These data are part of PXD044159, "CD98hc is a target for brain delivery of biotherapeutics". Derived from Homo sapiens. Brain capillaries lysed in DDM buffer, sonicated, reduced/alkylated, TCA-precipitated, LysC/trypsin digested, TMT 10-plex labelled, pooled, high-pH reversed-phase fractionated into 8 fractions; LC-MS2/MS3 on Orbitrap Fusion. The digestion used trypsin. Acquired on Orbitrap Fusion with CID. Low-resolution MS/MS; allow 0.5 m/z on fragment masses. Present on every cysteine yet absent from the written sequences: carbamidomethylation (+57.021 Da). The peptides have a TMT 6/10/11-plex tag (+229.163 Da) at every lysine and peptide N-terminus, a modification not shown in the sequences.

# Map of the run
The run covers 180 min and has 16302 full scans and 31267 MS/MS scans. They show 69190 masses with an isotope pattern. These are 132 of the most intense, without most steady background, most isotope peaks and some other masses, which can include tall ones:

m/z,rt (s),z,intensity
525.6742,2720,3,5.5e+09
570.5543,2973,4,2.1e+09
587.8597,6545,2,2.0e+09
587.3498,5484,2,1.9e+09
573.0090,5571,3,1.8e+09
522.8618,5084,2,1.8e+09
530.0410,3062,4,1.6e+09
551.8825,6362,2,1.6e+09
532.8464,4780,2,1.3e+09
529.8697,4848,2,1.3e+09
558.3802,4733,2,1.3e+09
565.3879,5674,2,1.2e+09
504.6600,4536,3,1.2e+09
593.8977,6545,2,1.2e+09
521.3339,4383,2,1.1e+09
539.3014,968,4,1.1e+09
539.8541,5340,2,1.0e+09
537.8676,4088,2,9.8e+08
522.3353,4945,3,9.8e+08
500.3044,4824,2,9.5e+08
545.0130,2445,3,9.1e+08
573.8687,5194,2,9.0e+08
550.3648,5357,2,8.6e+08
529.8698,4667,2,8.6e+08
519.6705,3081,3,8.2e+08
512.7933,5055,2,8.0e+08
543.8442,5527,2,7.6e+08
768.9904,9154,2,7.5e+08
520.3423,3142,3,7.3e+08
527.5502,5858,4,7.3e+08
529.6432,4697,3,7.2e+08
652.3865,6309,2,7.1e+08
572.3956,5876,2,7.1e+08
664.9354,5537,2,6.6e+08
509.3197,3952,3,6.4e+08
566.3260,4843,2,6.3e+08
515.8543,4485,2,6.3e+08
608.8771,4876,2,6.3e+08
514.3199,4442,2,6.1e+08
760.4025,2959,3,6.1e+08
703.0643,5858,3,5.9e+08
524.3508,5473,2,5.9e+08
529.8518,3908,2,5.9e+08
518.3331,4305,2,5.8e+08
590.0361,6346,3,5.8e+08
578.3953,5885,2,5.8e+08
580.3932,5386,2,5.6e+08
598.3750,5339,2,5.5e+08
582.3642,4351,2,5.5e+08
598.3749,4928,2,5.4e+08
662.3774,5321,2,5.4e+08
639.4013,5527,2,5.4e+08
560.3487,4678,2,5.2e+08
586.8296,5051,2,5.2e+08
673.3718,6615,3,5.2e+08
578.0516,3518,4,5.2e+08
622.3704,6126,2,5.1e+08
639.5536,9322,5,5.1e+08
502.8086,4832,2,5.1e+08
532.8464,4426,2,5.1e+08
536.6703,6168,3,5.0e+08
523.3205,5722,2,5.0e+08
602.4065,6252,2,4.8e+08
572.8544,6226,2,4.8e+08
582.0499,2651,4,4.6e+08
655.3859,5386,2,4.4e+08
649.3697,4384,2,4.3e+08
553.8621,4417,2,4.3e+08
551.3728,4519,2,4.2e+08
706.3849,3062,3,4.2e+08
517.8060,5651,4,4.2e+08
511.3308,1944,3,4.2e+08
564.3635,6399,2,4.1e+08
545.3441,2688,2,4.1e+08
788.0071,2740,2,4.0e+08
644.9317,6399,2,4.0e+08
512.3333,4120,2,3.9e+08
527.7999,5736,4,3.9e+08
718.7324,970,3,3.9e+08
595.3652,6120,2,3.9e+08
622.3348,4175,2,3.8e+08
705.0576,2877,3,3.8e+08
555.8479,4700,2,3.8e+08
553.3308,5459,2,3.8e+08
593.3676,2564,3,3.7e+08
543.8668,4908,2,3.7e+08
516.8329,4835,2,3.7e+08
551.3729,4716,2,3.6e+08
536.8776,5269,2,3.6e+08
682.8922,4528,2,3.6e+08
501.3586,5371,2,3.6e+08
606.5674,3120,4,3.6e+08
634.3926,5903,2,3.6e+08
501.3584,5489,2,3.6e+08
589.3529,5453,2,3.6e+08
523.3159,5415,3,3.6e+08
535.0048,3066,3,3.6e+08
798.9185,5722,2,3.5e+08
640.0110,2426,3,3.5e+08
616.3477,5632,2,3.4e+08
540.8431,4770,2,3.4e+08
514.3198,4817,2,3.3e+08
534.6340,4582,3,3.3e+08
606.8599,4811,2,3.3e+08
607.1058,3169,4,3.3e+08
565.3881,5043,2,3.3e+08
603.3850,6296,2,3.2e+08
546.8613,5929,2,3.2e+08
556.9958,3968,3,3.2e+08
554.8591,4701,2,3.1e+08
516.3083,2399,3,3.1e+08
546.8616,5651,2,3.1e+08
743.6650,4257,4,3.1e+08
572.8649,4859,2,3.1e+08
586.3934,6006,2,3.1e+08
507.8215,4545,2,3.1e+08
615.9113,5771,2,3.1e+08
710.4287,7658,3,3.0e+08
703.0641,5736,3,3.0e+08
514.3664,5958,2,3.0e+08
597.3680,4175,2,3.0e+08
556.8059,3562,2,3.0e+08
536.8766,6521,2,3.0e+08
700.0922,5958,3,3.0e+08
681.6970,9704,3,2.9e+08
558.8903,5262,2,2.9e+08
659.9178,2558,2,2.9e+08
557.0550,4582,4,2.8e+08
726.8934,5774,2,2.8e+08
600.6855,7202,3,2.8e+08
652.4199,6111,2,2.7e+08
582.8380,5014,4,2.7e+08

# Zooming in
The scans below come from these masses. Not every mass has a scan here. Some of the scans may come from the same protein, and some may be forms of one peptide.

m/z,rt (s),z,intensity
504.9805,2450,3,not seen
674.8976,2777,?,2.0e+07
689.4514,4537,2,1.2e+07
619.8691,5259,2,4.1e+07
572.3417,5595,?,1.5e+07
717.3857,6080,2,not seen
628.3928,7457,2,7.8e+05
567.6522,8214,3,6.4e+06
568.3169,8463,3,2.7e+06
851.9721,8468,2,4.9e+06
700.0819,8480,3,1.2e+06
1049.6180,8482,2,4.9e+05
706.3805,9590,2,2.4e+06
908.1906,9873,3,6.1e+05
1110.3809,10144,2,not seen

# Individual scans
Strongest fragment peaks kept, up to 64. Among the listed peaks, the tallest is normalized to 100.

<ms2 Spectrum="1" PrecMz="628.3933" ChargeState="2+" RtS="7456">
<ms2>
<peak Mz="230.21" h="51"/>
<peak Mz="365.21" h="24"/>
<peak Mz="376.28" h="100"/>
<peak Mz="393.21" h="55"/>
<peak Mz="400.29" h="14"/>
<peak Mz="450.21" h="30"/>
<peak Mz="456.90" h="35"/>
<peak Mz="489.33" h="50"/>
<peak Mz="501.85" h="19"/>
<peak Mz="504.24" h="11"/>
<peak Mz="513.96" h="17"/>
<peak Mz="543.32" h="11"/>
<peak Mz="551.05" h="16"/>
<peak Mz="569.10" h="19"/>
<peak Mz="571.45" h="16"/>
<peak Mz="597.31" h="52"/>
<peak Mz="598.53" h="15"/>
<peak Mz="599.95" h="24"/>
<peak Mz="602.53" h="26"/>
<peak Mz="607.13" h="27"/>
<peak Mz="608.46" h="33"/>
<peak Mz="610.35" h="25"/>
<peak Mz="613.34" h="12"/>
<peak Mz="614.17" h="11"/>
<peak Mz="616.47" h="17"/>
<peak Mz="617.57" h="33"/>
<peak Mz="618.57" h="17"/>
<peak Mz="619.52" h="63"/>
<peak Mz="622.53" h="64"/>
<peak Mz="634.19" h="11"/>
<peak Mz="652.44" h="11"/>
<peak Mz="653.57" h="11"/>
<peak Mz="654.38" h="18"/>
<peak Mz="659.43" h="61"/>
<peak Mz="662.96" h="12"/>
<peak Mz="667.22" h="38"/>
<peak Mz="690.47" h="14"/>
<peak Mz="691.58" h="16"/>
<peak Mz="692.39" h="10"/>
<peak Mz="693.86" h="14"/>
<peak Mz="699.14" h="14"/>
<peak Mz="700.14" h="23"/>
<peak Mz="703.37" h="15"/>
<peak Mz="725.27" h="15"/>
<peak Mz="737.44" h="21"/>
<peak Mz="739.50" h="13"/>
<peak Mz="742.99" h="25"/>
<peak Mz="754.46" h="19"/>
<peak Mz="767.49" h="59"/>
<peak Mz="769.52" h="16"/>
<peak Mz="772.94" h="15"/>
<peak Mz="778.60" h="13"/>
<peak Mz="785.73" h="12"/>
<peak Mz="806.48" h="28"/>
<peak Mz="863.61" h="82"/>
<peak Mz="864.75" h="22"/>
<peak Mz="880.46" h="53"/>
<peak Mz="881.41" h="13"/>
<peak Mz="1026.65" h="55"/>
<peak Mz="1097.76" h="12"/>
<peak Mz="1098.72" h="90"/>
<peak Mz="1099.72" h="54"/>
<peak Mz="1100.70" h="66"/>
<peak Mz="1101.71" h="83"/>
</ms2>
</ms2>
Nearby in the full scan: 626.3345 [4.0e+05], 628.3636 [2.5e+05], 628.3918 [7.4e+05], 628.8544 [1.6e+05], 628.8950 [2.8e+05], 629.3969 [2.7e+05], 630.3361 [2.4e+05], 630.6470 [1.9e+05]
Candidate sequences:
* YGFGLIK, 0.99
Fragment ions: a1 (365.21); y1 (376.28); b1 (393.21); b2 (450.21); y2 (489.33); b3 (597.31); y3 (602.53); precursor-18^2 (619.52); b4 (654.38); y4 (659.43); b5 (767.49); y5 (806.48); y6 (863.61); y6 M+1 (864.75); b6 (880.46); b6 M+1 (881.41)

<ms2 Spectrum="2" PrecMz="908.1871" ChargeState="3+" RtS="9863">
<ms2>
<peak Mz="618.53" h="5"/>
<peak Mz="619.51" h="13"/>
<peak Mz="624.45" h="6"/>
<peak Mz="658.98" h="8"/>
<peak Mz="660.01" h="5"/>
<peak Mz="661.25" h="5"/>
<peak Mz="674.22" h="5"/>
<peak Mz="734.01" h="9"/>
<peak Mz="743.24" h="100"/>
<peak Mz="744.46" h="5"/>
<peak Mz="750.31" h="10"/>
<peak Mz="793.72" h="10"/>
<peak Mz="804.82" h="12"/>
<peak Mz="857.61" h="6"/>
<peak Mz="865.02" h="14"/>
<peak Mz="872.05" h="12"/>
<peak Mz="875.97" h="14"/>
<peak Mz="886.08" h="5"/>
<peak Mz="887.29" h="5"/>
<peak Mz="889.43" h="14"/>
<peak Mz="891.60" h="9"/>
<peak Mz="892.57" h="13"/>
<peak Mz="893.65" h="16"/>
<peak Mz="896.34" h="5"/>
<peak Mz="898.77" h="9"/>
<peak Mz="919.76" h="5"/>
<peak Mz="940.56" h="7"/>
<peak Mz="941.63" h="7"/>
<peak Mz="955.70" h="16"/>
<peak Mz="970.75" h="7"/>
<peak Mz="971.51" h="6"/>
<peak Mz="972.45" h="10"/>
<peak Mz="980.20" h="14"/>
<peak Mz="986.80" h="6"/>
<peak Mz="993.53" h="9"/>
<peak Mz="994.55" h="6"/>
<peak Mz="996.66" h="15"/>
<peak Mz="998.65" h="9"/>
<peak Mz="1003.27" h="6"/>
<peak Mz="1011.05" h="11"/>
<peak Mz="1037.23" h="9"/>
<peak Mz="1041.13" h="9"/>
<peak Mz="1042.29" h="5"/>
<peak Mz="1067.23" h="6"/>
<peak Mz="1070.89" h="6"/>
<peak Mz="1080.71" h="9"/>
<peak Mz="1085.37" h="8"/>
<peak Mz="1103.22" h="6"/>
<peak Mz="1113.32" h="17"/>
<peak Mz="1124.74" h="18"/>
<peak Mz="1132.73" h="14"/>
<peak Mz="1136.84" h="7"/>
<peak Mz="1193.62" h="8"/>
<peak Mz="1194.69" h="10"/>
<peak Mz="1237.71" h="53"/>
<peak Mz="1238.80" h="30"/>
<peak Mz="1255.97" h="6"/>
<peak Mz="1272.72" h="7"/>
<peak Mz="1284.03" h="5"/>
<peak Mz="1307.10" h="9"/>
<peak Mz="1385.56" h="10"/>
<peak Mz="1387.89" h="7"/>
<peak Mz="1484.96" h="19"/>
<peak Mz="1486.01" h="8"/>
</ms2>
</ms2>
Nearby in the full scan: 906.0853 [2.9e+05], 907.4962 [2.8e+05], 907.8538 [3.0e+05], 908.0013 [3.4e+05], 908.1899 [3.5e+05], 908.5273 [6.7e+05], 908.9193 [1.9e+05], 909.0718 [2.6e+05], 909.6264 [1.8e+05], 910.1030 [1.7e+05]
Candidate sequences:
* APILQSTPVTPPPLSPAFGGTSK selected as M+1, 0.98
Fragment ions: b4 (624.45); b11-18^2 (658.98); y13^2 (743.24); y14^2 (793.72); b15^2 (865.02); y16^2 (891.60); y7 (896.34); b7 (940.56); y8 (993.53); y8 M+1 (994.55); y9 (1080.71); b9 (1136.84); y10 (1193.62); b10 (1237.71); b10 M+1 (1238.80); y11-18 (1272.72); y12 (1387.89); y13 (1484.96); y13 M+1 (1486.01)

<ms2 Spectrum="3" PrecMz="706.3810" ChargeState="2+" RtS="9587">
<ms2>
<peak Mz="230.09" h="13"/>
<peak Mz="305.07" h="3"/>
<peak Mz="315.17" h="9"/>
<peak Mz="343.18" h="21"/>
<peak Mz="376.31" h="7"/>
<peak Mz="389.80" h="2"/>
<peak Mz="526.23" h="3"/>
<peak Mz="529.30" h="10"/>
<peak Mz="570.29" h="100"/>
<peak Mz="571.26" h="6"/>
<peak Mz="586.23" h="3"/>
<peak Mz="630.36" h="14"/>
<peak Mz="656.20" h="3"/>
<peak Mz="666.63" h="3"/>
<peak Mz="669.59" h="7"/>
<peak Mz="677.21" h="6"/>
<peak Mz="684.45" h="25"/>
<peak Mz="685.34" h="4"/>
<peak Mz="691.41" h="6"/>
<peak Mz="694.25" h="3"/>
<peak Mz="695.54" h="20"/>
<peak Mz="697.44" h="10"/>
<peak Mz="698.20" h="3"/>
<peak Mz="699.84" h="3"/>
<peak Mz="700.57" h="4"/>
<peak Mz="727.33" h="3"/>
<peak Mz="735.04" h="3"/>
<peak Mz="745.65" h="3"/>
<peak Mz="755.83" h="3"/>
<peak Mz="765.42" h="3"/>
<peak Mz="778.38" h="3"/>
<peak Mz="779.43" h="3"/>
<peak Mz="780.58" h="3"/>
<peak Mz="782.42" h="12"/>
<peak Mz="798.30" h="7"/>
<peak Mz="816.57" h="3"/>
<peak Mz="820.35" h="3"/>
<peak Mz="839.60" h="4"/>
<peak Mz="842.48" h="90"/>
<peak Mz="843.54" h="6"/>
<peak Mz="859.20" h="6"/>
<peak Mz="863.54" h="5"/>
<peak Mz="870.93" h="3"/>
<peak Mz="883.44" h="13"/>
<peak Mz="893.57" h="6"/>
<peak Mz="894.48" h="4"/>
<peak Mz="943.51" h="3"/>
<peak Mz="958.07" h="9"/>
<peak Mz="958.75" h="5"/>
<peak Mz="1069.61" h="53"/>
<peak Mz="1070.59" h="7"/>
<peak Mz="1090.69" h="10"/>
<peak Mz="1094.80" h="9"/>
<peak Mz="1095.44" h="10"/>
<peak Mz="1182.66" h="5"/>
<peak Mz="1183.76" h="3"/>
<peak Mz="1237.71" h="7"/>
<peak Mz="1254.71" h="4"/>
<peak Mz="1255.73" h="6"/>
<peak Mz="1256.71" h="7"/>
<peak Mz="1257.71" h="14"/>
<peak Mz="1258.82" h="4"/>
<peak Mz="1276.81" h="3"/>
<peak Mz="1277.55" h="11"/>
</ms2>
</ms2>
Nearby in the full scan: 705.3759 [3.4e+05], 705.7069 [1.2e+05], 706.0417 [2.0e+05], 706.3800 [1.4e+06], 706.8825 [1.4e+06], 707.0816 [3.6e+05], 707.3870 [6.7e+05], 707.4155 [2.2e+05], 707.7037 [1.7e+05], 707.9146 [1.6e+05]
Candidate sequences:
* IWTPDTFFR, 0.99
Fragment ions: a1 (315.17); b1 or y5^2 (343.18); b2 (529.30); y4 (570.29); y4 M+1 (571.26); b3 (630.36); precursor-18^2 (697.44); b4 (727.33); y6-17 (765.42); y6 (782.42); b5 (842.48); b5 M+1 (843.54); y7 (883.44); b6 (943.51); y8 (1069.61); y8 M+1 (1070.59); b7 (1090.69); b8 (1237.71)

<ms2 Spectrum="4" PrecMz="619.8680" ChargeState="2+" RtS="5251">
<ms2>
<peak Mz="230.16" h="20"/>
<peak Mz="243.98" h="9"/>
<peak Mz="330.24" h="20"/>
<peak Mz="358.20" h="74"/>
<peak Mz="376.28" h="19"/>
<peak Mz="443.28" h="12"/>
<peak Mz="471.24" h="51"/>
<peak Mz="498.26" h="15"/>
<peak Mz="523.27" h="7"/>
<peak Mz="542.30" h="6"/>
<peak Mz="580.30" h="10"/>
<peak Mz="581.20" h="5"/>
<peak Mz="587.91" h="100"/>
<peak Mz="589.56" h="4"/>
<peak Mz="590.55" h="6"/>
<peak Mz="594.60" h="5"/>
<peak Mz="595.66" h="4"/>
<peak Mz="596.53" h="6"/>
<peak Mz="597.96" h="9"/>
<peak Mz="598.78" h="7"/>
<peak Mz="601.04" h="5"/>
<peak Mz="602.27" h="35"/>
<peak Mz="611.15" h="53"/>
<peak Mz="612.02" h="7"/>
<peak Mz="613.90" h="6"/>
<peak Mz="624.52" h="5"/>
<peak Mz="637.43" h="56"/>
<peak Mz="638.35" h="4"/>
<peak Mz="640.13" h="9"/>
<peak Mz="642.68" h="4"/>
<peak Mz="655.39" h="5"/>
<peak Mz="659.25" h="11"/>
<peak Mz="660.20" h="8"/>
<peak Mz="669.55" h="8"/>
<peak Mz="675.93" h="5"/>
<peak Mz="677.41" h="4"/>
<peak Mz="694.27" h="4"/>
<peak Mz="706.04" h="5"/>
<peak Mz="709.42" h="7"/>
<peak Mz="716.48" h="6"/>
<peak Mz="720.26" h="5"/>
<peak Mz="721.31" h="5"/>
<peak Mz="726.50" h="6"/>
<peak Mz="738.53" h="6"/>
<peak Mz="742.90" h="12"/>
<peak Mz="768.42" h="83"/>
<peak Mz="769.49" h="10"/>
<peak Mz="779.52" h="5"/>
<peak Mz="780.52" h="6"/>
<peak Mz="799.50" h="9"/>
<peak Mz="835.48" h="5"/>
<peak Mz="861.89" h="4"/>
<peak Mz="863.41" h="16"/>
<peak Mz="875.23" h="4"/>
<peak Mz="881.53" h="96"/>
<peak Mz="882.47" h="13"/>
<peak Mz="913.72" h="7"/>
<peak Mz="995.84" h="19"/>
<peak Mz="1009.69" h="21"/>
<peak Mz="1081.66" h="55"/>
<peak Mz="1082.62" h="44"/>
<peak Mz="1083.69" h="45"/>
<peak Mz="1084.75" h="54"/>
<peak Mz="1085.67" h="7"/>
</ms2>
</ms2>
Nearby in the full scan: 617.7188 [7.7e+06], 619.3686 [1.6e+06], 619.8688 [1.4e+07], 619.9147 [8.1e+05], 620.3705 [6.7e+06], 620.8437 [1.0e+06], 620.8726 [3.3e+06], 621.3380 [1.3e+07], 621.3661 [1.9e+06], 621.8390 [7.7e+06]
Candidate sequences:
* QIMGGFK, 0.99
Fragment ions: a1 (330.24); b1 (358.20); y1 (376.28); a2 (443.28); b2 (471.24); y2 (523.27); y3 (580.30); y3 M+1 (581.20); b3 (602.27); precursor-18^2 (611.15); y4 (637.43); y4 M+1 (638.35); b4 (659.25); b5 (716.48); y5 (768.42); y5 M+1 (769.49); a6 (835.48); b6 (863.41); y6 (881.53); y6 M+1 (882.47)

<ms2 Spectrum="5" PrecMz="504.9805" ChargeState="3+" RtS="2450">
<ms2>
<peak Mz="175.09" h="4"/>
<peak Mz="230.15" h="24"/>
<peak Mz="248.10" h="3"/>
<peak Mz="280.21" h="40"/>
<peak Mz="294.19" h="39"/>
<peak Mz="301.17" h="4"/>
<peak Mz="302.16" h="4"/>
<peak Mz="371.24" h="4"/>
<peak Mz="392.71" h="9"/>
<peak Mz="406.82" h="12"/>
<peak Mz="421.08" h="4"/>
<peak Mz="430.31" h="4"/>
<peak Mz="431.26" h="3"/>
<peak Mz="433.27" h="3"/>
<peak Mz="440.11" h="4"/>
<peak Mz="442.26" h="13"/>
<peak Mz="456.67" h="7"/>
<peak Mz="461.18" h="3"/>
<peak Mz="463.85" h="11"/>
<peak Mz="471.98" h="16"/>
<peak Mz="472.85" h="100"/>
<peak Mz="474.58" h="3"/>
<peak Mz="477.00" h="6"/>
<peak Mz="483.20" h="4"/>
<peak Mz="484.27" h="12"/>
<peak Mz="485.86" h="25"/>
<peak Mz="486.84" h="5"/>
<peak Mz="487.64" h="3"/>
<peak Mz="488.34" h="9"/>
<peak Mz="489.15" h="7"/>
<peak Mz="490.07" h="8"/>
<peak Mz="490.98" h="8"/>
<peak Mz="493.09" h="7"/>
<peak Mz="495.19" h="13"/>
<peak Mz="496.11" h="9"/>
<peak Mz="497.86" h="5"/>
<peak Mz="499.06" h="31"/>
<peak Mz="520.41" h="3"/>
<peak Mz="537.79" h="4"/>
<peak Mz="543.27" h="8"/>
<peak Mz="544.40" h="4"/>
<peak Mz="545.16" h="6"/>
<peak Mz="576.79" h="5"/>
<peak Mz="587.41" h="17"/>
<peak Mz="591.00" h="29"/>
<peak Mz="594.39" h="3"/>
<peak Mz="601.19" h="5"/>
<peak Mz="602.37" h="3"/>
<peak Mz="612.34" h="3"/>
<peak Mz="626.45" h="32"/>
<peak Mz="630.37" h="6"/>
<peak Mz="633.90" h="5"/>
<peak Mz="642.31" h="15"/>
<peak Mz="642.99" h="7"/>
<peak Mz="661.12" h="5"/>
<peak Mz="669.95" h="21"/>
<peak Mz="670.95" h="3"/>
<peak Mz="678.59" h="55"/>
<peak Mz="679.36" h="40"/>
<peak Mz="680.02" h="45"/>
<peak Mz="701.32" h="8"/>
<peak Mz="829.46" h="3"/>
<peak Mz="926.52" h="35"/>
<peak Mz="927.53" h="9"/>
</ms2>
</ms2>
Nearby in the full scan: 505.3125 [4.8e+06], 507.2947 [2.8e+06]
Candidate sequences:
* KPGAASPLASR, 0.99
Fragment ions: y1 (175.09); b1^2 (294.19); b4^2 or y9-17^2 (406.82); b5^2 (442.26); y10^2 (463.85); b6^2 (485.86); precursor-18^3 (499.06); y5 (543.27); b1 (587.41); b8^2 (591.00); b9^2 (626.45); y6 (630.37); b10^2 (669.95); y7 (701.32); y9 (829.46); y10 (926.52); y10 M+1 (927.53)

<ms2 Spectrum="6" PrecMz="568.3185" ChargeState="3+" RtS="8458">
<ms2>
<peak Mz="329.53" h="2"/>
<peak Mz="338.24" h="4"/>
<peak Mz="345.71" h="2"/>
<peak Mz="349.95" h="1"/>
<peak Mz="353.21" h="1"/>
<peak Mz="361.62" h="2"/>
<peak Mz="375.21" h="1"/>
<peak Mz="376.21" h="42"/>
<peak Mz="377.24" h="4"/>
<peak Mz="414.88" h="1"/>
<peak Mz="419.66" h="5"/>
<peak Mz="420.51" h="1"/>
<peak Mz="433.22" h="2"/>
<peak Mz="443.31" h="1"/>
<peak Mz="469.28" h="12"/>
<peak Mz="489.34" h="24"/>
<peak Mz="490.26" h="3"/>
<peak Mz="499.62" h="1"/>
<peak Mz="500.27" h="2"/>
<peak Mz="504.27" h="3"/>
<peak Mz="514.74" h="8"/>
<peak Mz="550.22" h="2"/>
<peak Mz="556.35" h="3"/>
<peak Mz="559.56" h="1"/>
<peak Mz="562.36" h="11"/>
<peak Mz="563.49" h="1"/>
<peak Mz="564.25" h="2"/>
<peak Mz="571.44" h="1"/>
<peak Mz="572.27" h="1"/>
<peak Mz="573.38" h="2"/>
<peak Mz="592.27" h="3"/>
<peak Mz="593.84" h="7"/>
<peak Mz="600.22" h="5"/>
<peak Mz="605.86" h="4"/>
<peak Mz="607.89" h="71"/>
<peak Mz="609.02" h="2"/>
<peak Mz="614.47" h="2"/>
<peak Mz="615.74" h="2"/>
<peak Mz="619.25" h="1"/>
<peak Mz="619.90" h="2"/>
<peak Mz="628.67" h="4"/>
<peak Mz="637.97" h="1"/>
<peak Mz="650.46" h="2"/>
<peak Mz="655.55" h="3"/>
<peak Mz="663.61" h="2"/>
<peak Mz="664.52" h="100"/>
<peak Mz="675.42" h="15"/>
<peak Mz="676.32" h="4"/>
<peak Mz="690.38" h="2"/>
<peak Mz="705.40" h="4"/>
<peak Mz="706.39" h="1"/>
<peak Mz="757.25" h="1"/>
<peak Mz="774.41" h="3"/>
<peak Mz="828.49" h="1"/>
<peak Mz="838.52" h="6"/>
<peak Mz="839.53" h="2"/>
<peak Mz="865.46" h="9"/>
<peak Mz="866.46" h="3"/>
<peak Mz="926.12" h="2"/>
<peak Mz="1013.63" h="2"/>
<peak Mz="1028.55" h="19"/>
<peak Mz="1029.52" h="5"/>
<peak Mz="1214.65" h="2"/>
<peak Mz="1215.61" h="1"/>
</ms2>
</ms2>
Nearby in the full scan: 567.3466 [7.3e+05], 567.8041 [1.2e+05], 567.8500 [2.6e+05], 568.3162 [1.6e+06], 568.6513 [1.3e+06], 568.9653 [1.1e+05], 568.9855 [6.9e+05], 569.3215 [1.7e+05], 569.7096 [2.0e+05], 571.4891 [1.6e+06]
Candidate sequences:
* YAQICYWIK, 0.99
Fragment ions: y3^2 (338.24); y1 (376.21); y1 M+1 (377.24); y4^2 (419.66); b5^2 (433.22); y2 (489.34); y2 M+1 (490.26); b6^2 (514.74); y6^2 (556.35); precursor-18^3 (562.36); b3 (592.27); b7^2 (607.89); b8^2 (664.52); y3 (675.42); y3 M+1 (676.32); b4 (705.40); b4 M+1 (706.39); y4 (838.52); y4 M+1 (839.53); b5 (865.46); b5 M+1 (866.46); b6 (1028.55); b6 M+1 (1029.52); b7 (1214.65); b7 M+1 (1215.61)

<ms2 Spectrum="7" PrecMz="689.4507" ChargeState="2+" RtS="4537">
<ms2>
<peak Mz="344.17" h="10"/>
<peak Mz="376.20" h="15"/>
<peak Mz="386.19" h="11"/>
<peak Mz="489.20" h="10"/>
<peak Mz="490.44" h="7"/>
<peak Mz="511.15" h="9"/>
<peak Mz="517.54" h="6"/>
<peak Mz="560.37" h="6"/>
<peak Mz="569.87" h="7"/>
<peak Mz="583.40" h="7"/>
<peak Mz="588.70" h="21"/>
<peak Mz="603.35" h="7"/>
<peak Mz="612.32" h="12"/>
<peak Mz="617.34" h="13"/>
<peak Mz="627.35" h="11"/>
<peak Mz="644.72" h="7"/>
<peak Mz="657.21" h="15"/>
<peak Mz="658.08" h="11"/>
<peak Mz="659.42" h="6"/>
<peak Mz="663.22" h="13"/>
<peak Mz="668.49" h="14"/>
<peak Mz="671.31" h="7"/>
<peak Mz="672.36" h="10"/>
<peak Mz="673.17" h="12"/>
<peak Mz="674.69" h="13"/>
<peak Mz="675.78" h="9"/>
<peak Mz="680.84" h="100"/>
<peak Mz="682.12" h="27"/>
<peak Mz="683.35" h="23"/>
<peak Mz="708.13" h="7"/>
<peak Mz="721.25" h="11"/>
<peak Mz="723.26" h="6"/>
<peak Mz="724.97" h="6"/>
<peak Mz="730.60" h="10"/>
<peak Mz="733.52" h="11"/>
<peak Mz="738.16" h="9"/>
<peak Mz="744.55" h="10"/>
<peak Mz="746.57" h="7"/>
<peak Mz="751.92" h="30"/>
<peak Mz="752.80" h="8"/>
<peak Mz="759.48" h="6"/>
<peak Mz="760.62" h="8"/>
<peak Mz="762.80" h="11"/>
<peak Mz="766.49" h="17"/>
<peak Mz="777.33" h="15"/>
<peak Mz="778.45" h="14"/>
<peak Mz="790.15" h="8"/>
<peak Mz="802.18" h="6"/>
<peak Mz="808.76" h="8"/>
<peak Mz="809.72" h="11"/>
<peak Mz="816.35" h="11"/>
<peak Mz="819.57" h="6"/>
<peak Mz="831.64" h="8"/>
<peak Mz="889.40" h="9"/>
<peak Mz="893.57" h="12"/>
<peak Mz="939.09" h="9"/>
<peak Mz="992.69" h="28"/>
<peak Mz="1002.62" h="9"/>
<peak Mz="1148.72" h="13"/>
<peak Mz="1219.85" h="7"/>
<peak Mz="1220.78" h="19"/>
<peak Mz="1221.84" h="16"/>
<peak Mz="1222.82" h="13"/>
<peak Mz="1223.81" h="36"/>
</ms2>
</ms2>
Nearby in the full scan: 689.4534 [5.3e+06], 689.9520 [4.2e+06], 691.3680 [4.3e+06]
Candidate sequences:
* RVYLGALK, 0.99
Fragment ions: y1 (376.20); b1 (386.19); y2 (489.20); y3 (560.37); y4 (617.34); precursor-18^2 (680.84); y5 (730.60); b6 (889.40); y6 (893.57); y7 (992.69); b7 (1002.62)

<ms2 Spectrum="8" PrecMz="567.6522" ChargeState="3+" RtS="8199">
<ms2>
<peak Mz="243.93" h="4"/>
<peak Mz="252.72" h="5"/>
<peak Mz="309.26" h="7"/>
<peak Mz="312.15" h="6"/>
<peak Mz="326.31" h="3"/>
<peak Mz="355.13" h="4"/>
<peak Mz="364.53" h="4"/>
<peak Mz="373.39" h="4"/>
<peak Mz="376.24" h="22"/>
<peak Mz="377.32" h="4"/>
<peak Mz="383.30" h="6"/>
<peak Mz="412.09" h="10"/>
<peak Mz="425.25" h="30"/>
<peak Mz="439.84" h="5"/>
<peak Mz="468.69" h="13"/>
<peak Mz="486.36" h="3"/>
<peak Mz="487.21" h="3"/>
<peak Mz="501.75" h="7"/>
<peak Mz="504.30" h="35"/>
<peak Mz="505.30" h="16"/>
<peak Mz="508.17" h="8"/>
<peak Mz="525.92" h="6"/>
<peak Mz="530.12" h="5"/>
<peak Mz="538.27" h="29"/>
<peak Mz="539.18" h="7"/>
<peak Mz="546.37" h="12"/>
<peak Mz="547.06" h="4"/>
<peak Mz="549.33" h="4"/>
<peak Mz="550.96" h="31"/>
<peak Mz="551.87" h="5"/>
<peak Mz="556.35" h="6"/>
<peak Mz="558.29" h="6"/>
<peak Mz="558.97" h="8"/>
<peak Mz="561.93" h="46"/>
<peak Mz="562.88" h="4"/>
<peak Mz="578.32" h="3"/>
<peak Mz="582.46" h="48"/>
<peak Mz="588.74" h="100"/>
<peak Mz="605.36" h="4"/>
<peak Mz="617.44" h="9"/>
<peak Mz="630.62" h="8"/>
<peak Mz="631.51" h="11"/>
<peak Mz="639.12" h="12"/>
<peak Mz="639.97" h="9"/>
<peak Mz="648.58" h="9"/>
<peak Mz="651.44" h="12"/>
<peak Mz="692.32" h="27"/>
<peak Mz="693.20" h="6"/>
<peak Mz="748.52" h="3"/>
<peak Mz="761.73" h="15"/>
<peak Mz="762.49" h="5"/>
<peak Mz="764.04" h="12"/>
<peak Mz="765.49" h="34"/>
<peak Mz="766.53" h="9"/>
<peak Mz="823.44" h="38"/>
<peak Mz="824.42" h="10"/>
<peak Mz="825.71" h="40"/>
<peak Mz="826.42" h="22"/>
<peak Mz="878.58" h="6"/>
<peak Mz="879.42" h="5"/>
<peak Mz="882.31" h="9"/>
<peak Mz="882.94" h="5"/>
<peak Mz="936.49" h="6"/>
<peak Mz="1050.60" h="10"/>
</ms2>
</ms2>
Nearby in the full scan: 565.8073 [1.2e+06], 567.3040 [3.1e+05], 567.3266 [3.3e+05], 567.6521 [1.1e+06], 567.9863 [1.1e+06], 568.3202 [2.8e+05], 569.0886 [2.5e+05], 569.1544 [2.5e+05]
Candidate sequences:
* QGYNMLNLLIHR, 0.99
Fragment ions: y2 (312.15); y5^2 (326.31); y6^2 (383.30); y3 (425.25); y7^2 (439.84); b6^2 (468.69); b7^2 (525.92); y4 (538.27); y4 M+1 (539.18); precursor-18^3 (561.93); b3 (578.32); b8^2 (582.46); b9^2 (639.12); y5 (651.44); b4 (692.32); b4 M+1 (693.20); b11^2 (764.04); y6 (765.49); y6 M+1 (766.53); b5 (823.44); b5 M+1 (824.42); y7 (878.58); b6 (936.49); b7 (1050.60)

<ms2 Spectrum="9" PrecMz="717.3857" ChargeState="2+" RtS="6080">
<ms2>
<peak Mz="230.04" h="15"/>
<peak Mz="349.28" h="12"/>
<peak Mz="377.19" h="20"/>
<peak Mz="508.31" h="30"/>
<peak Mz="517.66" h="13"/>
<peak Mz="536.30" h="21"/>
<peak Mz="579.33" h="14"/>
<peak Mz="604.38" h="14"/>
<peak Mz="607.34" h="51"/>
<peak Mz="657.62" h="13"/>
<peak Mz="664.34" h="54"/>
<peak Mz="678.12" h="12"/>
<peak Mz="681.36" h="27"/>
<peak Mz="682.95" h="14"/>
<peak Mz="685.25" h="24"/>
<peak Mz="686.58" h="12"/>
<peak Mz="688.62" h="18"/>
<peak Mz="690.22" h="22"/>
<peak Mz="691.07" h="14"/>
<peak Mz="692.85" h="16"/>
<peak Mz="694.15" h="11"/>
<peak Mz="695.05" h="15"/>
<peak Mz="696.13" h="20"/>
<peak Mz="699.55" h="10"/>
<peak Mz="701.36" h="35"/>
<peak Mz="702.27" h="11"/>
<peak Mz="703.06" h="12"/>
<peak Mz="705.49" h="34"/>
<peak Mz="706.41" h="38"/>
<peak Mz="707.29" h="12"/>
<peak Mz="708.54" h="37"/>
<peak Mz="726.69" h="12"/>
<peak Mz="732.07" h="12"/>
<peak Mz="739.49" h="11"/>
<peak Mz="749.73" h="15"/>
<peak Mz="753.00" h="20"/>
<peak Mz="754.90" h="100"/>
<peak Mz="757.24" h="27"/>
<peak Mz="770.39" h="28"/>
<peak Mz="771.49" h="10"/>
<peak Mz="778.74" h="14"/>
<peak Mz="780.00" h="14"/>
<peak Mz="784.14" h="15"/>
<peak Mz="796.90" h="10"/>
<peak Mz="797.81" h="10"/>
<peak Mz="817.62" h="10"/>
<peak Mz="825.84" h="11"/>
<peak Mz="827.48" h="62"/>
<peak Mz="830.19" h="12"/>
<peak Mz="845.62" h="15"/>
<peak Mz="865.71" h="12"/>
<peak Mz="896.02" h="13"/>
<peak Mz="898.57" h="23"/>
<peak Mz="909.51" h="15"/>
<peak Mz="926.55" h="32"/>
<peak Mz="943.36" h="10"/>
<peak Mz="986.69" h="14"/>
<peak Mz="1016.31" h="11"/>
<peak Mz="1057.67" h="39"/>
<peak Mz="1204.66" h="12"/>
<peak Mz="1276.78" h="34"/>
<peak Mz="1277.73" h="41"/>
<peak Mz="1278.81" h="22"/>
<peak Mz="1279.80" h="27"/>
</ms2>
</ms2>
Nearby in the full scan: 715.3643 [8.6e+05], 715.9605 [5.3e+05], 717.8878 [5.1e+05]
Candidate sequences:
* FMVYGACK, 0.99
Fragment ions: a1 (349.28); b1 (377.19); b2 (508.31); y2 (536.30); a3 (579.33); y3 or b3 (607.34); y4 (664.34); precursor-18^2 (708.54); b4 (770.39); b4 M+1 (771.49); y5 (827.48); b6 (898.57); y6-17 (909.51); y6 (926.55); y7 (1057.67)

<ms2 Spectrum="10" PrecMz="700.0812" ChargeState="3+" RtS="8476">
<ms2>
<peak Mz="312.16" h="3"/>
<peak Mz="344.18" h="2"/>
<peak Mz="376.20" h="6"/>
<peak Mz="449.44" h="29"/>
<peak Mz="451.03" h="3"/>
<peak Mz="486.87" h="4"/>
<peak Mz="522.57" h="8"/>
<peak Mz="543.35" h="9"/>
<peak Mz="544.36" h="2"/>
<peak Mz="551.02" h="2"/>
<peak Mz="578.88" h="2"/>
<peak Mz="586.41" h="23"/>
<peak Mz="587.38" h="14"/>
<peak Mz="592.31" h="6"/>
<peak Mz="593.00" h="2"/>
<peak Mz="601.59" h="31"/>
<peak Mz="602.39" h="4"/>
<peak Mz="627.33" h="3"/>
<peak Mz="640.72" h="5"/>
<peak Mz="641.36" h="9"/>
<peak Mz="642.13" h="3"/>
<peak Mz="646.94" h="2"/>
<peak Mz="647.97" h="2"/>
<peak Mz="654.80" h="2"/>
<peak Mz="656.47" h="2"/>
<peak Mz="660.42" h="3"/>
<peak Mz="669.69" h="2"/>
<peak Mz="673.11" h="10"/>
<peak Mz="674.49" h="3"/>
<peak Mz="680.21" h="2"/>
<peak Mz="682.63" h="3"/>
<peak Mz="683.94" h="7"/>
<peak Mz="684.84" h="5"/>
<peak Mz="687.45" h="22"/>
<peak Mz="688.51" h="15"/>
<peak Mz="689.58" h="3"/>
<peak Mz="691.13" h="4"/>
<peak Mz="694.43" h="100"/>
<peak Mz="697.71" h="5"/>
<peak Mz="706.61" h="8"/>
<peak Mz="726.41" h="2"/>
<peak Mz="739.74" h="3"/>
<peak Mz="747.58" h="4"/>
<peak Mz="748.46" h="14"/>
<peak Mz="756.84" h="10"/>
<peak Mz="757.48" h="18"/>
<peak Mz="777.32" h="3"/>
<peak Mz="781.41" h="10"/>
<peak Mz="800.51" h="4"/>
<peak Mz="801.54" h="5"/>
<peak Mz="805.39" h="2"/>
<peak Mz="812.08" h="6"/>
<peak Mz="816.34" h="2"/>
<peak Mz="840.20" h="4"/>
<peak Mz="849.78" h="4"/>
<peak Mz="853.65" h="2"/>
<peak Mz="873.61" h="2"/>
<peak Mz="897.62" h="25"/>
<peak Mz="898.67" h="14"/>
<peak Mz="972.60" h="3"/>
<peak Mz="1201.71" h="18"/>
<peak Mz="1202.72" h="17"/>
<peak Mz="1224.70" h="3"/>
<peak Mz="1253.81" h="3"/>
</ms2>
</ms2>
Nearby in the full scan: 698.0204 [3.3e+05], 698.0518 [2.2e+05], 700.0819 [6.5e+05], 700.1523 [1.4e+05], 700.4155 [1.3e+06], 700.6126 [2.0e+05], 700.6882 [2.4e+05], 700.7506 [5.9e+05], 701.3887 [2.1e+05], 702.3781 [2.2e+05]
Candidate sequences:
* ISLPGQM[Oxidation]AGTPITPLK, 0.98
Fragment ions: y1 (376.20); y6^2 (449.44); b8^2 (522.57); b3 (543.35); b3 M+1 (544.36); y3 (586.41); b10^2 (601.59); y4 (687.45); precursor-18^3 (694.43); b13^2 (756.84); y5 (800.51); y6 (897.62); y6 M+1 (898.67); b7 (972.60); b10 (1201.71); b10 M+1 (1202.72)

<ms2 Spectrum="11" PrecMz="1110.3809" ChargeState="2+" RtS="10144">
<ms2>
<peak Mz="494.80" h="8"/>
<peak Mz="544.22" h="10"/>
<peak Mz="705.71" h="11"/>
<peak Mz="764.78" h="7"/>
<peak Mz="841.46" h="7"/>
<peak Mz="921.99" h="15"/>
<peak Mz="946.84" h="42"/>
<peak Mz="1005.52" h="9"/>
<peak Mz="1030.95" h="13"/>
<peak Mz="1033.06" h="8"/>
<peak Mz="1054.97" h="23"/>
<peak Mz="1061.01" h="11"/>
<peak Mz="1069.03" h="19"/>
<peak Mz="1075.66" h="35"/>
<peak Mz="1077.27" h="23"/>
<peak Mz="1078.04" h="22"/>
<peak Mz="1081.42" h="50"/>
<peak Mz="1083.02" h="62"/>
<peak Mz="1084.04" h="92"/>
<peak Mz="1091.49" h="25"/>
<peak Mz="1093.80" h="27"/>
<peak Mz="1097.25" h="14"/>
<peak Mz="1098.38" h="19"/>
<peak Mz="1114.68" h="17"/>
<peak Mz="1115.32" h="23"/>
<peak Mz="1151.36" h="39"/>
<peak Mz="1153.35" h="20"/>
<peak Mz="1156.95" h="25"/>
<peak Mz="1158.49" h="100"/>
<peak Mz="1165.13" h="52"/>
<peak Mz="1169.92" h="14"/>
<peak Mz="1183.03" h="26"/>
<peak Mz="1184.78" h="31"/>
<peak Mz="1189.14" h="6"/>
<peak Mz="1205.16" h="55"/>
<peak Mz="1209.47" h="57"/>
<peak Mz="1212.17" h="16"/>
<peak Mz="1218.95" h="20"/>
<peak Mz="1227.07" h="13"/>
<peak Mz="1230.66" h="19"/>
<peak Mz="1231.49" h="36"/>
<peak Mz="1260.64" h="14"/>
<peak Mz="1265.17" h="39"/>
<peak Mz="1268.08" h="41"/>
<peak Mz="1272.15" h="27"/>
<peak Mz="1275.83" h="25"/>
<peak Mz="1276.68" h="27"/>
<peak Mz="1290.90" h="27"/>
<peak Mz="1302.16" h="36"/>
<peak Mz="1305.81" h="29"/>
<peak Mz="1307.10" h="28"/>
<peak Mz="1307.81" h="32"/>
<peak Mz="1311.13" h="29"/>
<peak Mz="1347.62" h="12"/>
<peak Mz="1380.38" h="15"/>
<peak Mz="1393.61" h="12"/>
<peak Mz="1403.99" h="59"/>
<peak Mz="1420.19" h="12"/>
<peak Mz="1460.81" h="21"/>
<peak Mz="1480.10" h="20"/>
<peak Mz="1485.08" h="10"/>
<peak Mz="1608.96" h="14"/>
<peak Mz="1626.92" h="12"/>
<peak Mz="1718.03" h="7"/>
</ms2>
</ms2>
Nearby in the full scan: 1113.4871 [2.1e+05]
Candidate sequences: none found

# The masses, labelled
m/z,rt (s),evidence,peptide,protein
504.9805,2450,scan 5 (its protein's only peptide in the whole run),KPGAASPLASR,PCDHGC3 (rests on one peptide)
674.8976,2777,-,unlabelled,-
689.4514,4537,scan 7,RVYLGALK,PRPF8
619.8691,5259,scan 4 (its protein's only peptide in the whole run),QIMGGFK,PACSIN1 (rests on one peptide)
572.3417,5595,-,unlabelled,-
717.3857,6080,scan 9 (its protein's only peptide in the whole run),FMVYGACK,PARP12 (rests on one peptide)
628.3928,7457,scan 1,YGFGLIK,VDAC1
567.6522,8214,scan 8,QGYNMLNLLIHR,PRPF8
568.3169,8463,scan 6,YAQICYWIK,PRSS23
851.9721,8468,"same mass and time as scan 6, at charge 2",YAQICYWIK,PRSS23
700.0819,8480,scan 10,ISLPGQM[Oxidation]AGTPITPLK,GORASP2
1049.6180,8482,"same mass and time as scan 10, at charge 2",ISLPGQM[Oxidation]AGTPITPLK,GORASP2
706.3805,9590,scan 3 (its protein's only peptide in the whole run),IWTPDTFFR,GABRA6 (rests on one peptide)
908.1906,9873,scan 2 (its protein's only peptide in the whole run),APILQSTPVTPPPLSPAFGGTSK selected as M+1,GABRA6 (rests on one peptide)
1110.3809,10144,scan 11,unlabelled,-

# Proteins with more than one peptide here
- Scans 2 and 3: 2 peptides of Gamma-aminobutyric acid receptor subunit alpha-6 (GABRA6, Q16445). These scans cover residues 111-119 and 394-416 of its 453 residues.
- Scans 7 and 8: 2 peptides of Pre-mRNA-processing-splicing factor 8 (PRPF8, Q6P2Q9). These scans cover residues 86-93 and 499-510 of its 2335 residues.